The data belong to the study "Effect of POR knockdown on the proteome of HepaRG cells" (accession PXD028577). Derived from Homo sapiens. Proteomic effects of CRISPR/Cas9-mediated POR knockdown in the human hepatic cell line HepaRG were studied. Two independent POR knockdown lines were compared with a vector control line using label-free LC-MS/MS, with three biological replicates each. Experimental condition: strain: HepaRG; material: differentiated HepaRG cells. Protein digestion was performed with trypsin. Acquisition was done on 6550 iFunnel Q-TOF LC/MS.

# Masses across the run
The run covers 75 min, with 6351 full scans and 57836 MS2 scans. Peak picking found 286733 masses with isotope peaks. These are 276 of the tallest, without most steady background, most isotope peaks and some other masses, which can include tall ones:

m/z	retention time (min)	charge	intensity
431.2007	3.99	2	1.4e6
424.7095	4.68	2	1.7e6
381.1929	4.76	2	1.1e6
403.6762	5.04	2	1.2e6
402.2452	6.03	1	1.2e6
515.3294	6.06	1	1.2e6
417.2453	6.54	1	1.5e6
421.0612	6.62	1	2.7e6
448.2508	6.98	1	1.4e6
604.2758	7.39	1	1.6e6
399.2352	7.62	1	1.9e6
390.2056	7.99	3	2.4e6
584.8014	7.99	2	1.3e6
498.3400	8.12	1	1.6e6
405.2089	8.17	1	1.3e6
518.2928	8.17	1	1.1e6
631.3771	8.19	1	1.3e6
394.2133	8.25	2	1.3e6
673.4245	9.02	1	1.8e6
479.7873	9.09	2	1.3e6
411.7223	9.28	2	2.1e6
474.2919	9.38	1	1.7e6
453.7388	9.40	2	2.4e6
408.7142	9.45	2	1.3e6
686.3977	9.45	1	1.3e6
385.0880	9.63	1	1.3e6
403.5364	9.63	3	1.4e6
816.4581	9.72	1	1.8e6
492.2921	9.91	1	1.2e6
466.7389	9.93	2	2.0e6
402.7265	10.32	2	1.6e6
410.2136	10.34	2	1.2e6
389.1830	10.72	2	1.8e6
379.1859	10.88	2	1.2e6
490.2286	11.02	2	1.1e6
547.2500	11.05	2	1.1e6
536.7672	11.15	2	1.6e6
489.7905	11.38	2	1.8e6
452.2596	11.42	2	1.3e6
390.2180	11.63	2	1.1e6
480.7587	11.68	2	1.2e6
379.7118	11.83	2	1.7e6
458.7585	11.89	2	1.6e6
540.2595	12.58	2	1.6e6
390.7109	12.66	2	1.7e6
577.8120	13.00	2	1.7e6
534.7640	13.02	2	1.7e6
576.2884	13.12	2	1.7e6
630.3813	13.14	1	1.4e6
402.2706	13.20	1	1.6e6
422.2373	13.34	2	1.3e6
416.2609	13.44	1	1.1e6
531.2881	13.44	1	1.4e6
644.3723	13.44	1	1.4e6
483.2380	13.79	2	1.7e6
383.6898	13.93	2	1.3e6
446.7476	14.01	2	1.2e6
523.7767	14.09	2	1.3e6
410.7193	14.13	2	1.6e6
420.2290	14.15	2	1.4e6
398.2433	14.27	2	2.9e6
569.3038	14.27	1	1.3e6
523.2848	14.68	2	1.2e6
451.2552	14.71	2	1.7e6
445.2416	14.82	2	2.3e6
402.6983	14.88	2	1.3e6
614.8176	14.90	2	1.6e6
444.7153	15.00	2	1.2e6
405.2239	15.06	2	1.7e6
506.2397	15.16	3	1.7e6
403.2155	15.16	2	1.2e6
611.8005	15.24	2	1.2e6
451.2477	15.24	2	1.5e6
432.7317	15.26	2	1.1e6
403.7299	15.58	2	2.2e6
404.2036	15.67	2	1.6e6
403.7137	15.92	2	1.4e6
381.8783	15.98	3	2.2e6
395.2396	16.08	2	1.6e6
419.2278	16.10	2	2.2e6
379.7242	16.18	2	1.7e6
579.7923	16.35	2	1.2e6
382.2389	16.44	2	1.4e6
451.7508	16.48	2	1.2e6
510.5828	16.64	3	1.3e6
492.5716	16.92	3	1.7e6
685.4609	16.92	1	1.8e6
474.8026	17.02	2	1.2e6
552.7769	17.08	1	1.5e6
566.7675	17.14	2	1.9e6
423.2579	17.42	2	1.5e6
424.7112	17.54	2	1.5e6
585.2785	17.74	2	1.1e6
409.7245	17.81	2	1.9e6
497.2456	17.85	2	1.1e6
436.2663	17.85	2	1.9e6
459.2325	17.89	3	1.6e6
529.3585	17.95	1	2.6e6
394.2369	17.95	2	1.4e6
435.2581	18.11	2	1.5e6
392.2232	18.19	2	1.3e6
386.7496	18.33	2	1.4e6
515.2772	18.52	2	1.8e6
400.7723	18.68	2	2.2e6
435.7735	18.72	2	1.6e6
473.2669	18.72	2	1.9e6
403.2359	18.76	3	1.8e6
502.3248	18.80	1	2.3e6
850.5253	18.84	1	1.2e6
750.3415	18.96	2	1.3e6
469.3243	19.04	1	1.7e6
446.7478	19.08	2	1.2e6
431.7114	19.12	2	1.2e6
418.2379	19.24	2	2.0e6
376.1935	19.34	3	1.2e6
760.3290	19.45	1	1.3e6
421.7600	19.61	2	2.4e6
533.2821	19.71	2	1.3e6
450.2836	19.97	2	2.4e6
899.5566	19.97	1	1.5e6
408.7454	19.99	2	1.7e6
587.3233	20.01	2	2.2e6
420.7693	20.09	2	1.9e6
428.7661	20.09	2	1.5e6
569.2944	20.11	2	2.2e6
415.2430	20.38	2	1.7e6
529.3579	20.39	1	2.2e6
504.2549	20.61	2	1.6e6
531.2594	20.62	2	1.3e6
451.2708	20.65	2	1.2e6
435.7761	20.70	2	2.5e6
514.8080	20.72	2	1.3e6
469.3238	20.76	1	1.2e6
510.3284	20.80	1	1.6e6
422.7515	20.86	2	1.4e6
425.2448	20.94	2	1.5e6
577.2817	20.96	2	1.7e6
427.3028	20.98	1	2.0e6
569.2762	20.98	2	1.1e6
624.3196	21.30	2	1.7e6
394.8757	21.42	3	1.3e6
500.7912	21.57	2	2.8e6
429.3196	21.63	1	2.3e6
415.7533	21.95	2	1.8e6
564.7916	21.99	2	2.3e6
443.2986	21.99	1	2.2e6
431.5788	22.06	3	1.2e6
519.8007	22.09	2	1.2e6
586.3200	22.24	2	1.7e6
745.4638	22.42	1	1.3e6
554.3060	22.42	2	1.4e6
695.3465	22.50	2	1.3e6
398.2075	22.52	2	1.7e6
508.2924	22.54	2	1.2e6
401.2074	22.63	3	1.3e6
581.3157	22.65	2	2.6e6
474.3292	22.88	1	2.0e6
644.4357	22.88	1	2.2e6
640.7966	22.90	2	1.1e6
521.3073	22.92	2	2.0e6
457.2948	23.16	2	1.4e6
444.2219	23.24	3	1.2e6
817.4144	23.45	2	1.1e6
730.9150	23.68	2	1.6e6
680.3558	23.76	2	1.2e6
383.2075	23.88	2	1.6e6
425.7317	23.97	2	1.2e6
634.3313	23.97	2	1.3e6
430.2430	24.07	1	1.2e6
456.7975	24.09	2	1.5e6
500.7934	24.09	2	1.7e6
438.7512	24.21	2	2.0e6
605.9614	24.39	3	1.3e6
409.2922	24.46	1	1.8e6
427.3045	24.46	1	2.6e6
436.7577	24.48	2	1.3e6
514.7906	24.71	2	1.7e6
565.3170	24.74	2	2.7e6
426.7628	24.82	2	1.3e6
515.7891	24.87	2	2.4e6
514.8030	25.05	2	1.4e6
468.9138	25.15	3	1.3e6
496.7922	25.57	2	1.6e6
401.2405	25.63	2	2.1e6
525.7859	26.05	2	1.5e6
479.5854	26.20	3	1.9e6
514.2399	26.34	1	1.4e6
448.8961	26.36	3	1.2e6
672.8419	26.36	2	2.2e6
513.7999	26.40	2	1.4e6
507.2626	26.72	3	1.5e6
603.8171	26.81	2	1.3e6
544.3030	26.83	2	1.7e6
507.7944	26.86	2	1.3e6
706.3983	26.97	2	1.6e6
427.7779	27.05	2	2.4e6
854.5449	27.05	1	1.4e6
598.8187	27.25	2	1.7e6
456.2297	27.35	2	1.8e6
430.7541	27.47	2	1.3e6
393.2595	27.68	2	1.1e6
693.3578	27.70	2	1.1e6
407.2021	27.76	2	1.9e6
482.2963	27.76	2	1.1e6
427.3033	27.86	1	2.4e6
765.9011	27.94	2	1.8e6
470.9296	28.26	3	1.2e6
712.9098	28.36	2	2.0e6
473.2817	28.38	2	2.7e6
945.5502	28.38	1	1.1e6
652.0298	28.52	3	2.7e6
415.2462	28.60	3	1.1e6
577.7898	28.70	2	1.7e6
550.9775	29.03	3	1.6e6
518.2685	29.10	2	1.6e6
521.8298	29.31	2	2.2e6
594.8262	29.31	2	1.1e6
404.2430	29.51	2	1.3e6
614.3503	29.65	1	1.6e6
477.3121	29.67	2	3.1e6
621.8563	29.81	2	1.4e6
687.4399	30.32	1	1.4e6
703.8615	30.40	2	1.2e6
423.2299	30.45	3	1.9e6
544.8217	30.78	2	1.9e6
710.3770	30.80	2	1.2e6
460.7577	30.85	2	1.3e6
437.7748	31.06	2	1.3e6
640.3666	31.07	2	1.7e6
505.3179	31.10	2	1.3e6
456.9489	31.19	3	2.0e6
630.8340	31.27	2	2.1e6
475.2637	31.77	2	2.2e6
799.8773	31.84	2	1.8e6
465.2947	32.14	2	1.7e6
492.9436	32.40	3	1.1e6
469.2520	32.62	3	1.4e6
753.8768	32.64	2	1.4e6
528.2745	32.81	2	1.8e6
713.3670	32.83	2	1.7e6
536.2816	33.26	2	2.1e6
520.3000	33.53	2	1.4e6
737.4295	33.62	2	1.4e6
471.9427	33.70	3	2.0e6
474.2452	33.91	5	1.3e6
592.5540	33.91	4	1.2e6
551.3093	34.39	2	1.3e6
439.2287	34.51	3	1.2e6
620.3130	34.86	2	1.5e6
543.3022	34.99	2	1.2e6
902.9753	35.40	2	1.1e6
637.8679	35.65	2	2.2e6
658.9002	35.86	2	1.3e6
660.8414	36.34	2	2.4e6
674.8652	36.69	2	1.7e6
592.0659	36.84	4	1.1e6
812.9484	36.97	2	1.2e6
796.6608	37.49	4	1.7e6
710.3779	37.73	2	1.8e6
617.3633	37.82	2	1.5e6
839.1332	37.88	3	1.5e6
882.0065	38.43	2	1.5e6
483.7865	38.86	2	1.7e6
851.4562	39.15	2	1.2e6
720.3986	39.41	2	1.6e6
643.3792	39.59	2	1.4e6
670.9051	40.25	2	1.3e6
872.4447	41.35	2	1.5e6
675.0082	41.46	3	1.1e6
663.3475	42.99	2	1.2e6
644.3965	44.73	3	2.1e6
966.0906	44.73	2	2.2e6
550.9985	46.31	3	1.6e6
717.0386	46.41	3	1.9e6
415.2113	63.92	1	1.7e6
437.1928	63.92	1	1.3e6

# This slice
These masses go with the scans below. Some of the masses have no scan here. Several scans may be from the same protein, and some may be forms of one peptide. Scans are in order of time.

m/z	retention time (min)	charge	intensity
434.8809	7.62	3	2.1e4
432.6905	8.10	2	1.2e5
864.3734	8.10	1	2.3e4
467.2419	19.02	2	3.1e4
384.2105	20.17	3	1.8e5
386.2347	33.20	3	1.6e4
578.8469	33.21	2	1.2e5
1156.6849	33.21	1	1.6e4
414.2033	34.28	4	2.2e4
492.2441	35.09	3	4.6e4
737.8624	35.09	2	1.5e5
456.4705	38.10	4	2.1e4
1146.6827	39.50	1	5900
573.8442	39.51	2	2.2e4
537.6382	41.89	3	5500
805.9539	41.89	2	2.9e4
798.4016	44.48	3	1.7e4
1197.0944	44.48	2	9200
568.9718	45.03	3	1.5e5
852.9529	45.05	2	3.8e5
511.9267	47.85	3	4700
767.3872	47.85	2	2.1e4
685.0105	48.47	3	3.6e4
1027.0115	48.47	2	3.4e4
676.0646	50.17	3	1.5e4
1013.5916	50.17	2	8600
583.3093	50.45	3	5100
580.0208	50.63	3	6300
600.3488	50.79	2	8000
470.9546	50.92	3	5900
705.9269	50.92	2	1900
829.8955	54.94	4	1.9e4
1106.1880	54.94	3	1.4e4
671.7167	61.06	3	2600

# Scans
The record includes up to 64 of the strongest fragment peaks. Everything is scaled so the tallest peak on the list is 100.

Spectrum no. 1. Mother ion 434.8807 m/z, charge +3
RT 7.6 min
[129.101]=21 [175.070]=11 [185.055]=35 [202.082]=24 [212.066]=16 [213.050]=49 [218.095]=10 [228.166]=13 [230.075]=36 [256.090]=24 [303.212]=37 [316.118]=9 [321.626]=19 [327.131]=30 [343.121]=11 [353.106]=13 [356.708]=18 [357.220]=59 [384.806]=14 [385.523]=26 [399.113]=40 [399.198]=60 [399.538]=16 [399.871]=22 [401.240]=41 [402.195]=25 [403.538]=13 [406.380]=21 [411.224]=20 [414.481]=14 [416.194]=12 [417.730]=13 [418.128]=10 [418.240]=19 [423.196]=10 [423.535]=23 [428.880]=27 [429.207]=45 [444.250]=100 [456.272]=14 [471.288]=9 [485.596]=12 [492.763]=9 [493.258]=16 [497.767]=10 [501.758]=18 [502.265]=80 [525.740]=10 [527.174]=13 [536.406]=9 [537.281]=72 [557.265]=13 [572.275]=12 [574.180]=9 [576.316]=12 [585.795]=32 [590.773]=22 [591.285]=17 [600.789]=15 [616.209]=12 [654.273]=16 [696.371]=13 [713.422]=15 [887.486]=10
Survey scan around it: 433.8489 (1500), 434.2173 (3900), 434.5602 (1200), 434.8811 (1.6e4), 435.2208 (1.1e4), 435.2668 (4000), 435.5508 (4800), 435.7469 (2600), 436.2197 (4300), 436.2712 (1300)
Putative IDs:
1) DNADSSPVVDKR (prob. 99%)
Source protein: Kinectin (KTN1, Q86UP2)
Peaks accounted for: y2+ (303.212) | y3+ (418.240) | y6+ (713.422) | y6++ (357.220) | y8+ (887.486) | y8++ (444.250) | y9++ (501.758) | y10++ (537.281) | b2+ (230.075) | y9-H2O++ (492.763) | y9-NH3++ (493.258) | y11-NH3++ (585.795) | b2-H2O+ (212.066) | b2-NH3+ (213.050) | b4-NH3+ (399.113) | a2+ (202.082) | precursor-H2O+++ (428.880) | precursor-NH3+++ (429.207) | internal SS (175.070) | internal PVVD (411.224)

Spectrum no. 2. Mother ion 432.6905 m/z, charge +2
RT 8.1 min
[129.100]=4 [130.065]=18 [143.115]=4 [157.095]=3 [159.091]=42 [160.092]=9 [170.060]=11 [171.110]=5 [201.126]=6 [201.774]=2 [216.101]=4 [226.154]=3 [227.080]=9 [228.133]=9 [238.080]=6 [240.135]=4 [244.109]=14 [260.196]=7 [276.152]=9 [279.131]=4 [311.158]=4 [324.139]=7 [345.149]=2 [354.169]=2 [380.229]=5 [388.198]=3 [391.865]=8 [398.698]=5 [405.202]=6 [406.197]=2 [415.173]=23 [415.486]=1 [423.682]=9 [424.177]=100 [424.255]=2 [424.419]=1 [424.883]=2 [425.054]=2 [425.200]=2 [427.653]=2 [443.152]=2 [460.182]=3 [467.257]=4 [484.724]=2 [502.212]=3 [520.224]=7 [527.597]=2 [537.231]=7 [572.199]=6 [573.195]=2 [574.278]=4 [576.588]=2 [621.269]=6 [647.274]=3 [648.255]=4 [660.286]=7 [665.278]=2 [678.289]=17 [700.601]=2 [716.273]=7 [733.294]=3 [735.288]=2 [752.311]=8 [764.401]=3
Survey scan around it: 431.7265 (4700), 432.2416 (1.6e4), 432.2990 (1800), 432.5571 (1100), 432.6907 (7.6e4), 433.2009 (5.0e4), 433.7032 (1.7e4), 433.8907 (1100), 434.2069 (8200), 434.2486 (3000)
Putative IDs:
1) WGTDEEK (prob. 99%)
Source protein: Annexin A5 (ANXA5, P08758)
Peaks accounted for: y2+ (276.152) | y3+ (405.202) | y4+ (520.224) | y5+ (621.269) | y6+ (678.289) | b2+ (244.109) | b3+ (345.149) | b4+ (460.182) | y4-H2O+ (502.212) | y6-H2O+ (660.286) | precursor-H2O++ (423.682) | precursor-NH3++ (424.177) | imm. W (159.091) | imm. W 13C (160.092)

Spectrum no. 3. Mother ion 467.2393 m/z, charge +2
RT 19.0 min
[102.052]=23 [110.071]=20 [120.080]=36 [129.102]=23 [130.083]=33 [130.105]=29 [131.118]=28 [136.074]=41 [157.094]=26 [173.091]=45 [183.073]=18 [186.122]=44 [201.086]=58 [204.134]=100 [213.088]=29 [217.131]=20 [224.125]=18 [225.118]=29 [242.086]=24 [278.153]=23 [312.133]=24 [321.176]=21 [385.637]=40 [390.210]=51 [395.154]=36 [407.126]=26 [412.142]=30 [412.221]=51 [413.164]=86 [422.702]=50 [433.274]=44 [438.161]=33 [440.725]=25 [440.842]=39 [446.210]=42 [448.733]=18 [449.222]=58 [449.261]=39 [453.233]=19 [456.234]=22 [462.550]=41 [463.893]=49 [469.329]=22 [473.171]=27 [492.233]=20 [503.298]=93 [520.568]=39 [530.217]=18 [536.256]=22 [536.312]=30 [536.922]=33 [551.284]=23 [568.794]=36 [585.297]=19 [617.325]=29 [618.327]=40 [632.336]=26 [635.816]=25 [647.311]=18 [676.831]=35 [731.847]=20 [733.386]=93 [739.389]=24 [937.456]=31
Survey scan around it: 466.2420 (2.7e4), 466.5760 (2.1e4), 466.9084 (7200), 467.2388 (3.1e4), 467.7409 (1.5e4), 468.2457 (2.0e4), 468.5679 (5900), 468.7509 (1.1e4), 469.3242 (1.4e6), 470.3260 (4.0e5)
Putative IDs:
1) EATELWGK (prob. 99%)
Source protein: Retinoid-inducible serine carboxypeptidase (SCPEP1, Q9HB40)
Peaks accounted for: y2+ (204.134) | y3+ (390.210) | y4+ (503.298) | y5+ (632.336) | y6+ (733.386) | b2+ (201.086) | y1-H2O+ (129.102) | y2-H2O+ (186.122) | b2-H2O+ (183.073) | b4-H2O+ (413.164) | a2+ (173.091)

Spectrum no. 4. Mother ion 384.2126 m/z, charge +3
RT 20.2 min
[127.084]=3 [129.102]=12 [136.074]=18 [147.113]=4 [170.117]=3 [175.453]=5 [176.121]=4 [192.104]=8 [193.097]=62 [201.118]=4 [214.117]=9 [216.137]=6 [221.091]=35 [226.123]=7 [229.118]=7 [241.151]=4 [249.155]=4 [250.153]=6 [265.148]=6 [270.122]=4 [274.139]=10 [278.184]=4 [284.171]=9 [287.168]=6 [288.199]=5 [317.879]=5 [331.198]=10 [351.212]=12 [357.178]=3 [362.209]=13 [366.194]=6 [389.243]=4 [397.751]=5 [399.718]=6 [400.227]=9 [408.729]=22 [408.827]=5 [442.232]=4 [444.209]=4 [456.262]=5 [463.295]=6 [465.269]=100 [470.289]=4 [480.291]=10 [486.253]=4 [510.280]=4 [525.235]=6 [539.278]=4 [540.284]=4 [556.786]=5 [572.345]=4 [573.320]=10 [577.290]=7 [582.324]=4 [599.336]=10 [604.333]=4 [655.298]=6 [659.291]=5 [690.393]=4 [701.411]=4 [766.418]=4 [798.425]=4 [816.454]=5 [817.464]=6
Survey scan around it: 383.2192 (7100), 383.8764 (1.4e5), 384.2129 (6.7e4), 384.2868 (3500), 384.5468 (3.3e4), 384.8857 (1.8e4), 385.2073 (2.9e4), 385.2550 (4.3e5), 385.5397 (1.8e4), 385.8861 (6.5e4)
Putative IDs:
1) GYLDKLEPSK via the M+1 peak (prob. 85%)
Source protein: ATP synthase F(1) complex subunit alpha, mitochondrial (ATP5F1A, P25705)
Peaks accounted for: y1+ (147.113) | y3+ (331.198) | y5+ (573.320) | y5++ (287.168) | y6+ (701.411) | y6++ (351.212) | y7+ (816.454) | y7++ (408.729) | y8++ (465.269) | b2+ (221.091) | b5+ (577.290) | b6+ (690.393) | y1-H2O+ (129.102) | y2-H2O+ (216.137) | y4-H2O+ (442.232) | y7-H2O+ (798.425) | y7-H2O++ (399.718) | y8-H2O++ (456.262) | a2+ (193.097) | internal LD (229.118) | internal DKLE (486.253) | imm. Y (136.074) | y7+ 13C (817.464)

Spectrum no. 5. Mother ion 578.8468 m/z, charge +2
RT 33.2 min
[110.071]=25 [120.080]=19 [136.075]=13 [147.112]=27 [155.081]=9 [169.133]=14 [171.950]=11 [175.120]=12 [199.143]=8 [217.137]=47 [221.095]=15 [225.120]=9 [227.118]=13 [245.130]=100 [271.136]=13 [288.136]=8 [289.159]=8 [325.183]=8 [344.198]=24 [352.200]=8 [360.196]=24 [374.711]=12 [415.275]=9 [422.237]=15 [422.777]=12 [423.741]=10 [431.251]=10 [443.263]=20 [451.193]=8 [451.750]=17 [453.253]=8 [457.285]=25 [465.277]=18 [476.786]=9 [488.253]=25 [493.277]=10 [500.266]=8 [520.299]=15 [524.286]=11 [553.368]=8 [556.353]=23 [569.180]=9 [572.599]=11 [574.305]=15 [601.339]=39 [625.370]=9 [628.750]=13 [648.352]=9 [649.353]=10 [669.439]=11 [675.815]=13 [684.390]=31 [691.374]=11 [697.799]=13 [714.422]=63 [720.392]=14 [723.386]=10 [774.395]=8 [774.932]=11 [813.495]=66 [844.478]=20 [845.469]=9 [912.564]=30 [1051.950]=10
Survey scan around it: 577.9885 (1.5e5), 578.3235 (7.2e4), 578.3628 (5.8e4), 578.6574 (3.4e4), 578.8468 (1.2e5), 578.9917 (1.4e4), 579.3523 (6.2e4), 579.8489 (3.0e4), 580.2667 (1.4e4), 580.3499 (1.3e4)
Putative IDs:
1) MLVVLLQANR (prob. 99%)
Source protein: Annexin A5 (ANXA5, P08758)
Peaks accounted for: y1+ (175.120) | y2+ (289.159) | y3+ (360.196) | y4+ (488.253) | y5+ (601.339) | y6+ (714.422) | y7+ (813.495) | y8+ (912.564) | b2+ (245.130) | b3+ (344.198) | b4+ (443.263) | b5+ (556.353) | b6+ (669.439) | b2-H2O+ (227.118) | a2+ (217.137) | a4+ (415.275) | internal VV (199.143)

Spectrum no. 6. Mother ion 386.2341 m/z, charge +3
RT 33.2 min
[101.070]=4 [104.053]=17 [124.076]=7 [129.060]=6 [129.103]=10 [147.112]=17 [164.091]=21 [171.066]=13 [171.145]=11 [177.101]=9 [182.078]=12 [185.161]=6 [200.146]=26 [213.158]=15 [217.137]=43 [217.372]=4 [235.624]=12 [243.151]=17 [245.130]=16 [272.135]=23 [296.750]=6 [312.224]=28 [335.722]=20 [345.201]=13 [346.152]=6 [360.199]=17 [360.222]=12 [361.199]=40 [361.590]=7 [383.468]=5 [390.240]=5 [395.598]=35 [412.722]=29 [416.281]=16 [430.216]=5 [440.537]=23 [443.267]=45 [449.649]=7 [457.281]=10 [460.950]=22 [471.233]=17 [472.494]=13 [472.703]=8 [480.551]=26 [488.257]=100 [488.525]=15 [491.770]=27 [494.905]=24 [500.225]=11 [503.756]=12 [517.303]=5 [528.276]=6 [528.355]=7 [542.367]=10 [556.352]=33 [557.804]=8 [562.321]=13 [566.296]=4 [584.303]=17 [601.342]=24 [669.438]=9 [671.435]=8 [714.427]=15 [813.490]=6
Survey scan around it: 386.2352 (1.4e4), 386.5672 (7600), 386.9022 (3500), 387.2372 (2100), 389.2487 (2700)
The same neutral mass as scan 5, in a different charge state and at about the same time. The peaks in common include scan 5's b4+, b5+, b6+, y3+, y4+, y5+, y6+ and y7+.
Putative IDs:
1) MLVVLLQANR (prob. 99%)
Source protein: Annexin A5 (ANXA5, P08758)
Peaks accounted for: y3+ (360.199) | y4+ (488.257) | y5+ (601.342) | y6+ (714.427) | y7+ (813.490) | b2+ (245.130) | b4+ (443.267) | b5+ (556.352) | b6+ (669.438) | y2-NH3+ (272.135) | y4-NH3+ (471.233) | a2+ (217.137) | a5+ (528.355) | imm. Q (101.070) | imm. M (104.053)

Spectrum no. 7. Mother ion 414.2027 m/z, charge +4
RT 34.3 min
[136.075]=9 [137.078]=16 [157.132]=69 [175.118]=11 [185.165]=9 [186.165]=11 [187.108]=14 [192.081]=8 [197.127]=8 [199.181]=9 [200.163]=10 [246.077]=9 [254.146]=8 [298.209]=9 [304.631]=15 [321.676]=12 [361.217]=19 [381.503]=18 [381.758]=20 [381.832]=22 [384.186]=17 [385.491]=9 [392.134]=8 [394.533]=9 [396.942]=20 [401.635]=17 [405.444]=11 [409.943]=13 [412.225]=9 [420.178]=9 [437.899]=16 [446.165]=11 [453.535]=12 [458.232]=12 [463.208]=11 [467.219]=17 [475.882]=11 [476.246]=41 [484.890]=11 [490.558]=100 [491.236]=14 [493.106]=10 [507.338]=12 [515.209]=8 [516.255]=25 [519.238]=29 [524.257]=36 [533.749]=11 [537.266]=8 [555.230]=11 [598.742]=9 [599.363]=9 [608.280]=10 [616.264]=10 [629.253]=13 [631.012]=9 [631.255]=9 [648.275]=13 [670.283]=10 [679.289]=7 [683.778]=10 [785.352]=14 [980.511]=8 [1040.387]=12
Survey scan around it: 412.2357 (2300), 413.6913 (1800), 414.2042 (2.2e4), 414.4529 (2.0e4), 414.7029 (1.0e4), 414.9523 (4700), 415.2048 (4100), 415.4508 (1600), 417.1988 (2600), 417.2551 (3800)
Putative IDs:
1) AILVDLEPGTMDSVR + a potassium ion in place of a proton (+37.956 Da) (site open) (prob. 40%)
Source protein: Tubulin beta chain (TUBB, P07437) (or a close relative), if the peptide is right
Peaks accounted for: y1+ (175.118) | y3+ (361.217) | y4+ (476.246) | y9++ (515.209) | y11++ (629.253) | b3+ (298.209) | y4-H2O+ (458.232) | y12-NH3++ (670.283) | a2+ (157.132) | precursor-NH3++++ (409.943)

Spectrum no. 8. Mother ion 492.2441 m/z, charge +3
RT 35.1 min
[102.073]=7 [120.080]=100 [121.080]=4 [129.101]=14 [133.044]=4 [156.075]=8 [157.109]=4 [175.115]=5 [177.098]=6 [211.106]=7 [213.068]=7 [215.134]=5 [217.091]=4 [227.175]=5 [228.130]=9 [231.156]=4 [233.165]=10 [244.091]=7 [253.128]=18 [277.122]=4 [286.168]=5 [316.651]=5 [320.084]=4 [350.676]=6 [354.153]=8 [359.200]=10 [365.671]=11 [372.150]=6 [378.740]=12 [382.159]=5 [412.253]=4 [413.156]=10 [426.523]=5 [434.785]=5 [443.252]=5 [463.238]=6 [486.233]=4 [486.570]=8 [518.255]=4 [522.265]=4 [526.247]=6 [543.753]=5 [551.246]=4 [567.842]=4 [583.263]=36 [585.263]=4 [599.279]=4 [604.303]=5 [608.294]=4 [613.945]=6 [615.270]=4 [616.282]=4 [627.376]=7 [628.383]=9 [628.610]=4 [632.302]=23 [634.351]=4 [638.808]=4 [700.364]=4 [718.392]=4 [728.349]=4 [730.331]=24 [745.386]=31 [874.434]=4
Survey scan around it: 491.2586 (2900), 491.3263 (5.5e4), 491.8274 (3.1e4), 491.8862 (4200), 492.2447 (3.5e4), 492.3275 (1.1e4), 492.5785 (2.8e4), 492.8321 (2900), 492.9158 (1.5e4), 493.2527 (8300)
Putative IDs:
1) FIQENIFGIC(cam)PH (prob. 99%)
Source protein: Protein disulfide-isomerase A3 (PDIA3, P30101)
Peaks accounted for: y1+ (156.075) | y2+ (253.128) | y3+ (413.156) | y4+ (526.247) | y5+ (583.263) | y6+ (730.331) | y6++ (365.671) | y9++ (543.753) | b4+ (518.255) | b5+ (632.302) | b6+ (745.386) | b5-NH3+ (615.270) | b7-H2O+ (874.434) | a2+ (233.165) | a5+ (604.303) | precursor-H2O+++ (486.233) | precursor-NH3+++ (486.570) | internal EN (244.091) | internal QEN (372.150) | imm. F (120.080) | imm. C(cam) (133.044)

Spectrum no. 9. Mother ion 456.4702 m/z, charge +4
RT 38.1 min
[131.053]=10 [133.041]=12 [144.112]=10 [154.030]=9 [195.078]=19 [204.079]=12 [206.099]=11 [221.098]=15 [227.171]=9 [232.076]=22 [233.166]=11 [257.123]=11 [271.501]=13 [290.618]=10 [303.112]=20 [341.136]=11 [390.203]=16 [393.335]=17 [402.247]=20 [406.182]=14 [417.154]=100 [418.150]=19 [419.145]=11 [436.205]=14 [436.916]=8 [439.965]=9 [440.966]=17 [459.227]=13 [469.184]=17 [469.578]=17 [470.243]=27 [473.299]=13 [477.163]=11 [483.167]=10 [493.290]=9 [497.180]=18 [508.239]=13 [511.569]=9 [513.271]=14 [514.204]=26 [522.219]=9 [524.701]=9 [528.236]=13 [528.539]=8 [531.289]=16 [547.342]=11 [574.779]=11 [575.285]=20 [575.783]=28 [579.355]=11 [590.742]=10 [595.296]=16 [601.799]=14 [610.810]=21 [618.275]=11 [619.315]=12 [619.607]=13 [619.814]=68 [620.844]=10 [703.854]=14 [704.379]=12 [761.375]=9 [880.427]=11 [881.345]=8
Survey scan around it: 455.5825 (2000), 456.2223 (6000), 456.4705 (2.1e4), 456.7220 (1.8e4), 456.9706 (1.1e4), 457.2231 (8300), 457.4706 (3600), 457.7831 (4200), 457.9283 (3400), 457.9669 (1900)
Putative IDs: no reliable match

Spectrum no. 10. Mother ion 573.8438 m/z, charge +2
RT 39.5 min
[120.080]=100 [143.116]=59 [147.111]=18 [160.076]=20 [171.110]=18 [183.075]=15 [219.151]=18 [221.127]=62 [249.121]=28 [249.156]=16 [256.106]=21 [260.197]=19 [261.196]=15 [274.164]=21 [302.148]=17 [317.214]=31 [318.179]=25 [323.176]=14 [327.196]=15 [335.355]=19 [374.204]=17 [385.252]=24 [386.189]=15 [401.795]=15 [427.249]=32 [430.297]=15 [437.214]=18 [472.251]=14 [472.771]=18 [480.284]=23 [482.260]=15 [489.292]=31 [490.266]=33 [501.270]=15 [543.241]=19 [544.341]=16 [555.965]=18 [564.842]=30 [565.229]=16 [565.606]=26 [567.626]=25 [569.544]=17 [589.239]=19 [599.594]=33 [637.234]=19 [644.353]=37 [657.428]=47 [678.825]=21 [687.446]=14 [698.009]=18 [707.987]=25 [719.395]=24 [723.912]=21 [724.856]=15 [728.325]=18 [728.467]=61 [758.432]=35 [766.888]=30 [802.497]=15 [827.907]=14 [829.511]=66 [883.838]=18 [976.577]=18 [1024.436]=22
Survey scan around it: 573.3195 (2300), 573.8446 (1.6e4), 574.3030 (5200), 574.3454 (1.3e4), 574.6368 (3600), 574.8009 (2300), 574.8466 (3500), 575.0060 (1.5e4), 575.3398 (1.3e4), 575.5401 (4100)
Putative IDs:
1) GLFTAINLGLK (prob. 90%)
Source protein: Sphingomyelin phosphodiesterase (SMPD1, P17405)
Peaks accounted for: y1+ (147.111) | y2+ (260.197) | y3+ (317.214) | y4+ (430.297) | y5+ (544.341) | y6+ (657.428) | y7+ (728.467) | y8+ (829.511) | y9+ (976.577) | b2+ (171.110) | b3+ (318.179) | b5+ (490.266) | y9-NH3++ (480.284) | b5-H2O+ (472.251) | a2+ (143.116) | precursor-H2O++ (564.842) | imm. F (120.080)

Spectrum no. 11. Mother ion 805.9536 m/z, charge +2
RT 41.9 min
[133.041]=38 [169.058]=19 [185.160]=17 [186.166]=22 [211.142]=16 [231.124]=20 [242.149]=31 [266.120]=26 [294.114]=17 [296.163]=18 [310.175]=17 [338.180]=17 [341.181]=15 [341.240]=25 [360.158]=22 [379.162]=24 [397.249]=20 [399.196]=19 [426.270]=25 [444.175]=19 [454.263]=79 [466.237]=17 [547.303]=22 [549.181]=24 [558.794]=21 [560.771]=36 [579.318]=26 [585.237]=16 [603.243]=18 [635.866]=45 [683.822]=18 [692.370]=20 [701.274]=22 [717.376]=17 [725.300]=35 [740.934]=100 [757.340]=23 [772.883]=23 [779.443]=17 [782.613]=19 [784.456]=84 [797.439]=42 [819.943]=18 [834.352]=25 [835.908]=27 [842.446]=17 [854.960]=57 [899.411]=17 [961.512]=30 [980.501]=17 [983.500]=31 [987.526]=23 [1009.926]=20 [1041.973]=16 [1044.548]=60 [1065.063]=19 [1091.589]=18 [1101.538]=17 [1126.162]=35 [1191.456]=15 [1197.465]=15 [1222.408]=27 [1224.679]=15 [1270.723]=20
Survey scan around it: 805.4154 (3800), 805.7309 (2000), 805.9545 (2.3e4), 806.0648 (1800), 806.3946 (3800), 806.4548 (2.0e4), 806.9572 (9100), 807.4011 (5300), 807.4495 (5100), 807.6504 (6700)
Putative IDs:
1) (carb)-SPILLGSLAHQIYR (prob. 85%)
Source protein: 3-hydroxyisobutyrate dehydrogenase, mitochondrial (HIBADH, P31937)
Peaks accounted for: y2+ (338.180) | y4+ (579.318) | y8+ (987.526) | y9+ (1044.548) | y11+ (1270.723) | y11++ (635.866) | y13++ (740.934) | b3+ (341.181) | b4+ (454.263) | a4+ (426.270) | precursor-NH3++ (797.439)

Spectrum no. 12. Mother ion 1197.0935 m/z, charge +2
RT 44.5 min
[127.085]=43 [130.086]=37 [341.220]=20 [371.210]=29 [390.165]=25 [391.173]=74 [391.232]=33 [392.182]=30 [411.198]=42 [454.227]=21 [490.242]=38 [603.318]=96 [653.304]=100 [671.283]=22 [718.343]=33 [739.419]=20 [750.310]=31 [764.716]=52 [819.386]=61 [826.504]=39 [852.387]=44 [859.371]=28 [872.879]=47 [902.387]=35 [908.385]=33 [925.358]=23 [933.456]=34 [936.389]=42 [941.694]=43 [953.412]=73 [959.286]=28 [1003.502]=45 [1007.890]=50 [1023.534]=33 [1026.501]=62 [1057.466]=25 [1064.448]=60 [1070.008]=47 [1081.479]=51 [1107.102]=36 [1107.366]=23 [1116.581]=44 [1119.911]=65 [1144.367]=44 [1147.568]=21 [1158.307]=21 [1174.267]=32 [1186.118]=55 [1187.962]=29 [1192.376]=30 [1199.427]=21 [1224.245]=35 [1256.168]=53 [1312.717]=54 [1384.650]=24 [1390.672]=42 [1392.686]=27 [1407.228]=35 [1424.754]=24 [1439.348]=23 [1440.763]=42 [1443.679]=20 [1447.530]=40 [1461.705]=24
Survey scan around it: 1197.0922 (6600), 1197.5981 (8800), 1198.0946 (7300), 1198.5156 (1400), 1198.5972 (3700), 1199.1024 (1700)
Putative IDs:
1) VWGFYDGQQPVLAITDPDMIK (prob. 99%)
Source protein: Cytochrome P450 3A4 (CYP3A4, P08684)
Peaks accounted for: y3+ (391.232) | y5+ (603.318) | y6+ (718.343) | y7+ (819.386) | y9+ (1003.502) | y10+ (1116.581) | y12+ (1312.717) | y13+ (1440.763) | y20++ (1147.568) | b4+ (490.242) | b5+ (653.304) | b8+ (953.412) | b9+ (1081.479) | b12+ (1390.672) | b13+ (1461.705) | y1-NH3+ (130.086) | b6-H2O+ (750.310) | b8-NH3+ (936.389) | b9-NH3+ (1064.448) | b13-H2O+ (1443.679) | internal WGF (391.173) | internal GQQP (411.198)

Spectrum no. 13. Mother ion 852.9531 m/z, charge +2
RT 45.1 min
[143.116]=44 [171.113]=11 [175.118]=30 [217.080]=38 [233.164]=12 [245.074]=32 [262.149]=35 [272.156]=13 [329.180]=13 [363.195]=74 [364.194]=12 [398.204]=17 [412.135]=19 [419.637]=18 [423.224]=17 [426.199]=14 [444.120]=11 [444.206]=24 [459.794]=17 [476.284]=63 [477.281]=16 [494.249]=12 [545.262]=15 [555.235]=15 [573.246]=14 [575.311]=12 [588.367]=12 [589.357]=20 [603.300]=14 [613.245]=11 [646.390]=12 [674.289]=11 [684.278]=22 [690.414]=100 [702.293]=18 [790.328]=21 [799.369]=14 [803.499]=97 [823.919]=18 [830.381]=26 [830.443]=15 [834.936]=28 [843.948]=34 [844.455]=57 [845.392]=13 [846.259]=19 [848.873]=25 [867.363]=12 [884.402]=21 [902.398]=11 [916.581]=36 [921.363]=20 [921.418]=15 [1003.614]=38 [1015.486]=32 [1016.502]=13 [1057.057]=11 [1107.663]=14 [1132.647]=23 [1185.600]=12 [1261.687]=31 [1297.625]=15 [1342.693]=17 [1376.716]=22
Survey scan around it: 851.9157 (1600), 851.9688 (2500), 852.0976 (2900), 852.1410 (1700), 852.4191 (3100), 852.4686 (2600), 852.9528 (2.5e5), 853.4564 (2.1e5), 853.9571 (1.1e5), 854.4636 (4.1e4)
Putative IDs:
1) GLGTDEESILTLLTSR (prob. 99%)
Source protein: Annexin A5 (ANXA5, P08758)
Peaks accounted for: y1+ (175.118) | y2+ (262.149) | y3+ (363.195) | y4+ (476.284) | y5+ (589.357) | y6+ (690.414) | y7+ (803.499) | y8+ (916.581) | y9+ (1003.614) | y10+ (1132.647) | y11+ (1261.687) | y12+ (1376.716) | b2+ (171.113) | b4+ (329.180) | b5+ (444.206) | b6+ (573.246) | b7+ (702.293) | b9+ (902.398) | b10+ (1015.486) | b13+ (1342.693) | b5-H2O+ (426.199) | b6-H2O+ (555.235) | b7-H2O+ (684.278) | b9-H2O+ (884.402) | a2+ (143.116) | precursor-H2O++ (843.948) | precursor-NH3++ (844.455) | internal TD (217.080) | internal DE (245.074) | internal LGT (272.156)

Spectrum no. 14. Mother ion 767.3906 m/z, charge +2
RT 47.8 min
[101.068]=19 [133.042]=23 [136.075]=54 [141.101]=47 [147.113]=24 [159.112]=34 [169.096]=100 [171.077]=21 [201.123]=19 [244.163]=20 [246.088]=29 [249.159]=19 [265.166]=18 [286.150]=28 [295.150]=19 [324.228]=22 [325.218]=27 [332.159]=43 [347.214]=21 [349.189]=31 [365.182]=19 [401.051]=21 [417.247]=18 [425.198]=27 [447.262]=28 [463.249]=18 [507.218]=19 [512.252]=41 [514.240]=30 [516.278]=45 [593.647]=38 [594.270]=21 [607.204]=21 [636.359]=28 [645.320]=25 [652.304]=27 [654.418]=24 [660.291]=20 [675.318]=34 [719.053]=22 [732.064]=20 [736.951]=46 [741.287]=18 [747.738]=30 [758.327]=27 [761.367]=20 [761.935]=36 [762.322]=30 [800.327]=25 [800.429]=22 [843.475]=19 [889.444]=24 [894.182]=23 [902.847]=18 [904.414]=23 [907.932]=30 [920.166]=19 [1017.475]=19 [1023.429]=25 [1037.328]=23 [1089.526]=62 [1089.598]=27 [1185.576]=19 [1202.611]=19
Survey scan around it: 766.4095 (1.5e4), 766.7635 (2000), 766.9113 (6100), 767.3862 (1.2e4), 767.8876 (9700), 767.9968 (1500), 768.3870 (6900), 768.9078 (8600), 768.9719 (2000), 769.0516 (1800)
Putative IDs:
1) PAYLAETLYYAMK (prob. 99%)
Source protein: Annexin A5 (ANXA5, P08758)
Peaks accounted for: y1+ (147.113) | y3+ (349.189) | y4+ (512.252) | y5+ (675.318) | y7+ (889.444) | y9+ (1089.526) | y10+ (1202.611) | b2+ (169.096) | b3+ (332.159) | b5+ (516.278) | b6+ (645.320) | b10+ (1185.576) | a2+ (141.101) | imm. Y (136.075)

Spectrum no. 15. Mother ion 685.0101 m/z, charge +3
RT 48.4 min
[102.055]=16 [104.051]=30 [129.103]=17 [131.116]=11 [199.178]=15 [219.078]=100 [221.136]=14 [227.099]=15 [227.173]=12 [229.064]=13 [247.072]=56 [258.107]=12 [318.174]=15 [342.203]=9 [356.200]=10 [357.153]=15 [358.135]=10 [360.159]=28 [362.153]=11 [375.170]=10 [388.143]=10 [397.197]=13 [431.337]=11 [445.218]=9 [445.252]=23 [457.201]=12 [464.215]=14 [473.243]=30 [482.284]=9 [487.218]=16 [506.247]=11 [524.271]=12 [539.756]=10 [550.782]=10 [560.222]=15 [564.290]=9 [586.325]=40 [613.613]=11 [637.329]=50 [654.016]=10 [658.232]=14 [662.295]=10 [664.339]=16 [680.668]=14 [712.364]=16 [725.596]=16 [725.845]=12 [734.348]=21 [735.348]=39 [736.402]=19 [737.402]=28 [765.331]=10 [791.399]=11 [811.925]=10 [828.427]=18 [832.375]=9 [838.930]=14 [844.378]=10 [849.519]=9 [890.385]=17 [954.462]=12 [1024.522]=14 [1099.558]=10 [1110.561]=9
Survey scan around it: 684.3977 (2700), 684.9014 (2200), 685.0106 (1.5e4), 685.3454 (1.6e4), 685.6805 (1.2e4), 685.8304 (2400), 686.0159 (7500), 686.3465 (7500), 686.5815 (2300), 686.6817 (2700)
Putative IDs:
1) DMIILPEMVGSMVGVYNGK (prob. 99%)
Source protein: Small ribosomal subunit protein uS19 (RPS15, P62841)
Peaks accounted for: y3+ (318.174) | y6+ (637.329) | y7+ (736.402) | y9+ (954.462) | y10++ (506.247) | y11+ (1110.561) | y14++ (734.348) | b2+ (247.072) | b3+ (360.159) | b4+ (473.243) | b5+ (586.325) | b10+ (1099.558) | y1-H2O+ (129.103) | y4-NH3+ (464.215) | y14-NH3++ (725.845) | y16-NH3++ (838.930) | b2-H2O+ (229.064) | b9-H2O+ (1024.522) | a2+ (219.078) | internal II-CO (199.178) | internal II (227.173) | internal MVGS (375.170) | imm. E (102.055) | imm. M (104.051)

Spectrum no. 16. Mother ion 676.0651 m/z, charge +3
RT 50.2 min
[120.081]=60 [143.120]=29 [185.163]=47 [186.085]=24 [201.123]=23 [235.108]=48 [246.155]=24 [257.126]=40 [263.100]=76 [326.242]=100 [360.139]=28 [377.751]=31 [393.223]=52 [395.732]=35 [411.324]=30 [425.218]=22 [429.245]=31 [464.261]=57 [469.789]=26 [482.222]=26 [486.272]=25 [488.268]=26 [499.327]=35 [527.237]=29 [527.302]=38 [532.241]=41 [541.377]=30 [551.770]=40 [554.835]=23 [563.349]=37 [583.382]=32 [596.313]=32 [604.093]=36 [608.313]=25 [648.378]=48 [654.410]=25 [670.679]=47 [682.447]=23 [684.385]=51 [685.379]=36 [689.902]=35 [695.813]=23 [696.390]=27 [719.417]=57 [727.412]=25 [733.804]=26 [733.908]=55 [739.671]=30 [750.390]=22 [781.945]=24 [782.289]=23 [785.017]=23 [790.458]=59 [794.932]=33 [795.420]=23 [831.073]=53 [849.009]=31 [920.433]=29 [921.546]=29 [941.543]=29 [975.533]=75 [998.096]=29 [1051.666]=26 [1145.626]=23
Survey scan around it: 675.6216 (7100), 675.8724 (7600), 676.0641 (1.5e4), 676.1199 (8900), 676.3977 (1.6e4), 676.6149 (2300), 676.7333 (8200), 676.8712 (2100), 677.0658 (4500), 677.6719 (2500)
Putative IDs:
1) VIILTAAAQGIGQAAALAFAR (prob. 99%)
Source protein: Dehydrogenase/reductase SDR family member 6 (BDH2, Q9BUT1)
Peaks accounted for: y2+ (246.155) | y3+ (393.223) | y4+ (464.261) | y6+ (648.378) | y7+ (719.417) | y8+ (790.458) | y8++ (395.732) | y10+ (975.533) | y10++ (488.268) | y12+ (1145.626) | b3+ (326.242) | b7+ (682.447) | b11+ (1051.666) | b10-NH3+ (921.546) | a2+ (185.163) | internal AQG (257.126) | imm. F (120.081)

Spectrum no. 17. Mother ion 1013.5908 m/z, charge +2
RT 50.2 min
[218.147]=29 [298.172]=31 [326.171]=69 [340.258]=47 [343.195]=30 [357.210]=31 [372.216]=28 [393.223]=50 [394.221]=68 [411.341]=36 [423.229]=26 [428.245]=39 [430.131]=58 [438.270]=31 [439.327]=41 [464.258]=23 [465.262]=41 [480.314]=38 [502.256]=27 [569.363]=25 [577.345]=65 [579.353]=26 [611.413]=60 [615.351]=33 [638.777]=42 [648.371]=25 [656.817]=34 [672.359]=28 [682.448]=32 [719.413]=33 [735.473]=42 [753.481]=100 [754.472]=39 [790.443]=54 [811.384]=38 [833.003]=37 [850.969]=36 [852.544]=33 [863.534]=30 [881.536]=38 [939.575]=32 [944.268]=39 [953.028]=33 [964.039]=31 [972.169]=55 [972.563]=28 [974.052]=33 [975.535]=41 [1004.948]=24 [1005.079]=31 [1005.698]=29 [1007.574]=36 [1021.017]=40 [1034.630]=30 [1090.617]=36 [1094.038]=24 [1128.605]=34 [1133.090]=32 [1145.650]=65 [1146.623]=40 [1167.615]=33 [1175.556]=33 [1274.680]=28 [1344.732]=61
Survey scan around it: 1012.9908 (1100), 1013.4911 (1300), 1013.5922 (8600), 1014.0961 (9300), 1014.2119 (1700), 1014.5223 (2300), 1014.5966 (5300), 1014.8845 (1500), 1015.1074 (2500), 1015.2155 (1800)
The same neutral mass as scan 16, in a different charge state and at about the same time. Shared peaks include scan 16's b7+, y3+, y4+, y6+, y7+, y8+, y10+ and y12+.
Putative IDs:
1) VIILTAAAQGIGQAAALAFAR (prob. 99%)
Source protein: Dehydrogenase/reductase SDR family member 6 (BDH2, Q9BUT1)
Peaks accounted for: y3+ (393.223) | y4+ (464.258) | y5+ (577.345) | y6+ (648.371) | y7+ (719.413) | y8+ (790.443) | y10+ (975.535) | y12+ (1145.650) | y14+ (1344.732) | y18++ (850.969) | b4+ (439.327) | b6+ (611.413) | b7+ (682.448) | b8+ (753.481) | b9+ (881.536) | y12-NH3+ (1128.605) | b8-H2O+ (735.473) | b9-H2O+ (863.534) | b11-NH3+ (1034.630) | precursor-NH3++ (1005.079) | internal IIL (340.258) | internal LTAA (357.210)

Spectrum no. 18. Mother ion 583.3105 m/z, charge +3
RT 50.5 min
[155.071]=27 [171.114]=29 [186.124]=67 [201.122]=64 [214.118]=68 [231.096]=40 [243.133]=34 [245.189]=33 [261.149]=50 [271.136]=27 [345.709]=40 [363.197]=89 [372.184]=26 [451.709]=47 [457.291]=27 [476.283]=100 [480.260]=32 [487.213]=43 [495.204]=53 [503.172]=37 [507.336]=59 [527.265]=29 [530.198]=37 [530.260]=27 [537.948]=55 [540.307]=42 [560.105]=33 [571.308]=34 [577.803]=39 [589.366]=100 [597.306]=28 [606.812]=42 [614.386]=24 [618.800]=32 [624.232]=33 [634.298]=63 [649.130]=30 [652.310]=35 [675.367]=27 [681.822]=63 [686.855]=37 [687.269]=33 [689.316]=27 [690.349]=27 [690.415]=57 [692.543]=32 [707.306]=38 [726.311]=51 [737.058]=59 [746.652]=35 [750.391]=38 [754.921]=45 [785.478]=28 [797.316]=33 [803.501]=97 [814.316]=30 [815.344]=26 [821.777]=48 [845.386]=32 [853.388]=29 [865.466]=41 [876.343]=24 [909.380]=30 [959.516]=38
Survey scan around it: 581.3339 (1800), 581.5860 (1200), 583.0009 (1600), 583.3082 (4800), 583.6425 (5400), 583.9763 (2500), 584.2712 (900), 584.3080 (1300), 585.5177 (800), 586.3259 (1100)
Relative to scan 13, this peptide measures about 43.02 Da heavier. The peaks in common include scan 13's y3+, y4+, y5+, y6+ and y7+. Moved by the same mass: that scan's b5+ to 487.213.
Putative IDs:
1) (carb)-GLGTDEESILTLLTSR (prob. 85%)
Source protein: Annexin A5 (ANXA5, P08758)
Peaks accounted for: y3+ (363.197) | y4+ (476.283) | y5+ (589.366) | y6+ (690.415) | y6++ (345.709) | y7+ (803.501) | b2+ (214.118) | b3+ (271.136) | b4+ (372.184) | b5+ (487.213) | y7-H2O+ (785.478) | b8-H2O+ (814.316) | a2+ (186.124)

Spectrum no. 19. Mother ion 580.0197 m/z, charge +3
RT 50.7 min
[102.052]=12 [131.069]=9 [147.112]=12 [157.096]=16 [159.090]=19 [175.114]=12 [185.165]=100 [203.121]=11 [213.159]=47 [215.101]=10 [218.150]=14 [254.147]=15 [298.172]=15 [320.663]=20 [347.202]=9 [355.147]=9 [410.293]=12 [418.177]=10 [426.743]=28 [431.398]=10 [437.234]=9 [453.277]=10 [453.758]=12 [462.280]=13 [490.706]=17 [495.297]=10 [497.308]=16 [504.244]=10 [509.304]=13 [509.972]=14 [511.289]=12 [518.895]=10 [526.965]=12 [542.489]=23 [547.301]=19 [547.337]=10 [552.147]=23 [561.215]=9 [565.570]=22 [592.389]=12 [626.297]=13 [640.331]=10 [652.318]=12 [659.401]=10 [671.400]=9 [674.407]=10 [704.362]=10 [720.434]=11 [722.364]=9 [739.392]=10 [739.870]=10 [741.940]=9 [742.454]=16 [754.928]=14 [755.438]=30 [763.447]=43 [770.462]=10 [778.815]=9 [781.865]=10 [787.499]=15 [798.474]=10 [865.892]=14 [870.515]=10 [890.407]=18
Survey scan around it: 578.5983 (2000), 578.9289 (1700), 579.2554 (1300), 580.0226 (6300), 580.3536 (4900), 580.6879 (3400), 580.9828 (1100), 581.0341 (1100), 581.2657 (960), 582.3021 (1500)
Putative IDs:
1) VLPSIVNEVLK(carb)SVVAK (prob. 25%)
2) VLPSIVNEVLKSVVAK(carb) (prob. 10%)
The site of the modification is ambiguous.
Source protein: Prohibitin-2 (PHB2, Q99623), if the peptide is right
Peaks accounted for under the best match: y1+ (147.112) | y2+ (218.150) | y6+ (674.407) | y7+ (787.499) | y12++ (671.400) | y14++ (763.447) | y14+++ (509.304) | b2+ (213.159) | y7-NH3+ (770.462) | y14-NH3++ (754.928) | a2+ (185.165) | internal LPS (298.172) | internal PSIVNE (640.331)

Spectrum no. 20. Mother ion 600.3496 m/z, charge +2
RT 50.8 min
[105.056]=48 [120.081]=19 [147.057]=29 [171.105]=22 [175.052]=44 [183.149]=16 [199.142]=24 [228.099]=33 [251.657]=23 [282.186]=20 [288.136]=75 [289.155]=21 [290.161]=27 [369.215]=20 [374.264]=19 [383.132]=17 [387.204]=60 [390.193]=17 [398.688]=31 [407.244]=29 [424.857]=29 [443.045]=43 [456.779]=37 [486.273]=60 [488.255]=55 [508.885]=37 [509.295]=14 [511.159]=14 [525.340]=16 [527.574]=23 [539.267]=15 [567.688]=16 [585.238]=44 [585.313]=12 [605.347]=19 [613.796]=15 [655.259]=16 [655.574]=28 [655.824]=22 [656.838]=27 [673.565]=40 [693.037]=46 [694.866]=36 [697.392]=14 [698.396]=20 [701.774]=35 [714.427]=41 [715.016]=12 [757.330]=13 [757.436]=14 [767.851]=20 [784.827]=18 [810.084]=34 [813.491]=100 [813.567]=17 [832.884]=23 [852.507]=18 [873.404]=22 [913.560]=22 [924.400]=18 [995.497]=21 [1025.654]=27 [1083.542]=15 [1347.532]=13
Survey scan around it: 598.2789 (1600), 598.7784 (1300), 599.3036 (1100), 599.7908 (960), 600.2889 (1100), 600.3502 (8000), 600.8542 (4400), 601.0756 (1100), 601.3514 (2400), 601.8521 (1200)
Compared with scan 6, the neutral mass is about 43.00 Da heavier. The peaks in common include scan 6's y4+, y6+ and y7+. Moved by the same mass: that scan's b2+ to 288.136, b4+ to 486.273.
Putative IDs:
1) (carb)-MLVVLLQANR (prob. 90%)
Source protein: Annexin A5 (ANXA5, P08758)
Peaks accounted for: y4+ (488.255) | y6+ (714.427) | y7+ (813.491) | y7++ (407.244) | y8++ (456.779) | b1+ (175.052) | b2+ (288.136) | b3+ (387.204) | b4+ (486.273) | y6-NH3+ (697.392) | a1+ (147.057)

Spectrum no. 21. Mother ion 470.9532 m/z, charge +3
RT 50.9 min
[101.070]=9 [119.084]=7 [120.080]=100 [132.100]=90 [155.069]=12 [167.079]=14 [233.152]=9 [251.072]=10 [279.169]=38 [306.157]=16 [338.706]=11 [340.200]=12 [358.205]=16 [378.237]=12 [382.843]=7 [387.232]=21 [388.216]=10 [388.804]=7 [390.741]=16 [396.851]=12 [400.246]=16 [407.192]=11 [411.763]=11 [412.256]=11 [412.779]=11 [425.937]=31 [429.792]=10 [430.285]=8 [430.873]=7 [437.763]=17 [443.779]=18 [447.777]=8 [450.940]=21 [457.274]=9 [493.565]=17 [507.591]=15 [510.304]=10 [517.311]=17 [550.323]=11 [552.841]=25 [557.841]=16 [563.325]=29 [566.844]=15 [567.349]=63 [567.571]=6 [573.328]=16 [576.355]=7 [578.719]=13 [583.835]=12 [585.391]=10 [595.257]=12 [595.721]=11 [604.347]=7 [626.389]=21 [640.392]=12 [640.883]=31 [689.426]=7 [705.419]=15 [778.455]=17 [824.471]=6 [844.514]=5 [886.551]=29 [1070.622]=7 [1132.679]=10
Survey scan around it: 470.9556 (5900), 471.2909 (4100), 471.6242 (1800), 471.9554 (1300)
Putative IDs:
1) KHPSLIPLFVFI (prob. 99%)
Source protein: Cytochrome c oxidase subunit NDUFA4 (NDUFA4, O00483)
Peaks accounted for: y1+ (132.100) | y2+ (279.169) | y3+ (378.237) | b5+ (563.325) | b6++ (338.706) | b7++ (387.232) | b8+ (886.551) | b8++ (443.779) | b9++ (517.311) | b10+ (1132.679) | b10++ (566.844) | b11++ (640.392) | b10-H2O++ (557.841) | internal PLFVF (604.347) | imm. F (120.080)

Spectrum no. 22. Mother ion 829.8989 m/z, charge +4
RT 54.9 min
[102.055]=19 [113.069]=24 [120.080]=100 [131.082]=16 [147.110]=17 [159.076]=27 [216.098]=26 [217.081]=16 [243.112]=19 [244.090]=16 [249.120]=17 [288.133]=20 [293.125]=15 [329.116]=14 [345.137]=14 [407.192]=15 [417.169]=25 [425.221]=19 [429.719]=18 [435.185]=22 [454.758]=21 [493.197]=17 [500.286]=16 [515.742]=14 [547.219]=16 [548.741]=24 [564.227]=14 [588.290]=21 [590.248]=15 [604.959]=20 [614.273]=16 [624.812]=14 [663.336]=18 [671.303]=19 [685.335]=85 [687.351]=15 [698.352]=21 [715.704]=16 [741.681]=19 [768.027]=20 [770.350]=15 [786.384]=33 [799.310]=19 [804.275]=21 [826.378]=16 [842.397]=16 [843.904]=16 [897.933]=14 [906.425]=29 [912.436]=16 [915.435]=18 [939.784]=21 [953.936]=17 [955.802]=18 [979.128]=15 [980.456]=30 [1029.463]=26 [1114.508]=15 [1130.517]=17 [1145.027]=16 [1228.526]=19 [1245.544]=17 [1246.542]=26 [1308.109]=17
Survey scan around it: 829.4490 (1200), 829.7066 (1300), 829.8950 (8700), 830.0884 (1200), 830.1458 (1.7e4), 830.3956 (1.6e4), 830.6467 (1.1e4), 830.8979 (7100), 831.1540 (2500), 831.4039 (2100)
Putative IDs:
1) ASFEEASNQLINHIEQFLDTNETPYFMK (prob. 90%)
Source protein: X-ray repair cross-complementing protein 5 (XRCC5, P13010)
Peaks accounted for: y1+ (147.110) | y3+ (425.221) | y4+ (588.290) | y5+ (685.335) | y6+ (786.384) | y7+ (915.435) | y8+ (1029.463) | y9+ (1130.517) | y10+ (1245.544) | b2+ (159.076) | b4+ (435.185) | b5+ (564.227) | b15++ (842.397) | b16++ (906.425) | y10-NH3+ (1228.526) | y10-H2O++ (614.273) | y11-NH3++ (671.303) | b3-H2O+ (288.133) | b4-H2O+ (417.169) | b23-NH3++ (1308.109) | a2+ (131.082) | a4+ (407.192) | internal TN (216.098) | internal DT (217.081) | internal NE (244.090) | internal TNE (345.137) | imm. E (102.055) | imm. F (120.080) | y10+ 13C (1246.542)

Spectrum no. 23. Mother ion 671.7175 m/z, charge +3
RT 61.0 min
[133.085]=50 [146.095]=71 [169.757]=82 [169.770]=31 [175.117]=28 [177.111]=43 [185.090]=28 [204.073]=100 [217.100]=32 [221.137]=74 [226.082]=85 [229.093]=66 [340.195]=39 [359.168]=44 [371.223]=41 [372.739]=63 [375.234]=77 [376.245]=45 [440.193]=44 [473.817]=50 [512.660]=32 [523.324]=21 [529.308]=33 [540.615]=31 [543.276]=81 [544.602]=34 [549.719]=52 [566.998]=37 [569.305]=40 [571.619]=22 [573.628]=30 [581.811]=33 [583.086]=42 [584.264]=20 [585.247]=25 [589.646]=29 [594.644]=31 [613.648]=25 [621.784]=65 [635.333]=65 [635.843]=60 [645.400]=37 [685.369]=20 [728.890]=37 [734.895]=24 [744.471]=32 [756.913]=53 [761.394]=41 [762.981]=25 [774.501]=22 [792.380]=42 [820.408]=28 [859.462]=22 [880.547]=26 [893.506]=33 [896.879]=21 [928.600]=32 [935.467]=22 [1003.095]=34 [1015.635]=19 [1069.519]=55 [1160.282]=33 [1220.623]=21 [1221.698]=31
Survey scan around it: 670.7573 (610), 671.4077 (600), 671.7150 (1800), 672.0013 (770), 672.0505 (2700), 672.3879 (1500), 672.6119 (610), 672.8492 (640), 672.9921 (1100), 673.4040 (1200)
Putative IDs:
1) ETSGNLEQLLLAVVK(carb)SIR (prob. 40%)
Source protein: Annexin A5 (ANXA5, P08758), if the peptide is right
Peaks accounted for: y1+ (175.117) | y3+ (375.234) | y5+ (645.400) | y6+ (744.471) | y6++ (372.739) | y8+ (928.600) | y13++ (762.981) | y4-NH3+ (529.308) | b6-H2O+ (584.264) | b6-NH3+ (585.247)

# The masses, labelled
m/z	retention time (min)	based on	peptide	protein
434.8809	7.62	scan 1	DNADSSPVVDKR	KTN1
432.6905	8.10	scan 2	WGTDEEK	ANXA5
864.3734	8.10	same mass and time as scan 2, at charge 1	WGTDEEK	ANXA5
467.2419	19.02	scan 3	EATELWGK	SCPEP1
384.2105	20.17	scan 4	GYLDKLEPSK via the M+1 peak	ATP5F1A
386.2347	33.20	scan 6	MLVVLLQANR	ANXA5
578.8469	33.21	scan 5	MLVVLLQANR	ANXA5
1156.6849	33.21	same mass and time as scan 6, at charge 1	MLVVLLQANR	ANXA5
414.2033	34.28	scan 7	AILVDLEPGTMDSVR + a potassium ion in place of a proton (+37.956 Da) (site open) (only a guess)	TUBB (or a close relative), if the peptide is right
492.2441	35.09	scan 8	FIQENIFGIC(cam)PH	PDIA3
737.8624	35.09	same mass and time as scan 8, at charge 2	FIQENIFGIC(cam)PH	PDIA3
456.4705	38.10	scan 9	unknown	-
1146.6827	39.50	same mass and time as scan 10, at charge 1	GLFTAINLGLK	SMPD1
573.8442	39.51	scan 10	GLFTAINLGLK	SMPD1
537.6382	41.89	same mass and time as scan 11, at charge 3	(carb)-SPILLGSLAHQIYR	HIBADH
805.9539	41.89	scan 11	(carb)-SPILLGSLAHQIYR	HIBADH
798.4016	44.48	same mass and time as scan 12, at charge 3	VWGFYDGQQPVLAITDPDMIK	CYP3A4
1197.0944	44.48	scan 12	VWGFYDGQQPVLAITDPDMIK	CYP3A4
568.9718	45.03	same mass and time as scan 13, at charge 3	GLGTDEESILTLLTSR	ANXA5
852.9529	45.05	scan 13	GLGTDEESILTLLTSR	ANXA5
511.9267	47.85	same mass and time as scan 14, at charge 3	PAYLAETLYYAMK	ANXA5
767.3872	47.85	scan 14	PAYLAETLYYAMK	ANXA5
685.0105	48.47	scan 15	DMIILPEMVGSMVGVYNGK	RPS15
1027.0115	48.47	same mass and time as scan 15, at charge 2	DMIILPEMVGSMVGVYNGK	RPS15
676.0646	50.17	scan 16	VIILTAAAQGIGQAAALAFAR	BDH2
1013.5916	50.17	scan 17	VIILTAAAQGIGQAAALAFAR	BDH2
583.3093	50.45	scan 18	(carb)-GLGTDEESILTLLTSR	ANXA5
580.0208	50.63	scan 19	VLPSIVNEVLK(carb)SVVAK (only a guess)	PHB2, if the peptide is right
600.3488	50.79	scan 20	(carb)-MLVVLLQANR	ANXA5
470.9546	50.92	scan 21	KHPSLIPLFVFI	NDUFA4
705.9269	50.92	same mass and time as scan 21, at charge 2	KHPSLIPLFVFI	NDUFA4
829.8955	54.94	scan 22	ASFEEASNQLINHIEQFLDTNETPYFMK	XRCC5
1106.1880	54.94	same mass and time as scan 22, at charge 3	ASFEEASNQLINHIEQFLDTNETPYFMK	XRCC5
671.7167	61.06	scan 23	ETSGNLEQLLLAVVK(carb)SIR (only a guess)	ANXA5, if the peptide is right

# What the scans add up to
- Scans 2, 5, 6, 13, 14, 18 and 20: 4 peptides of Annexin A5 (ANXA5, P08758). These scans cover residues 30-45, 152-161, 187-193 and 248-260 of its 320 residues. Scan 23 may belong here too.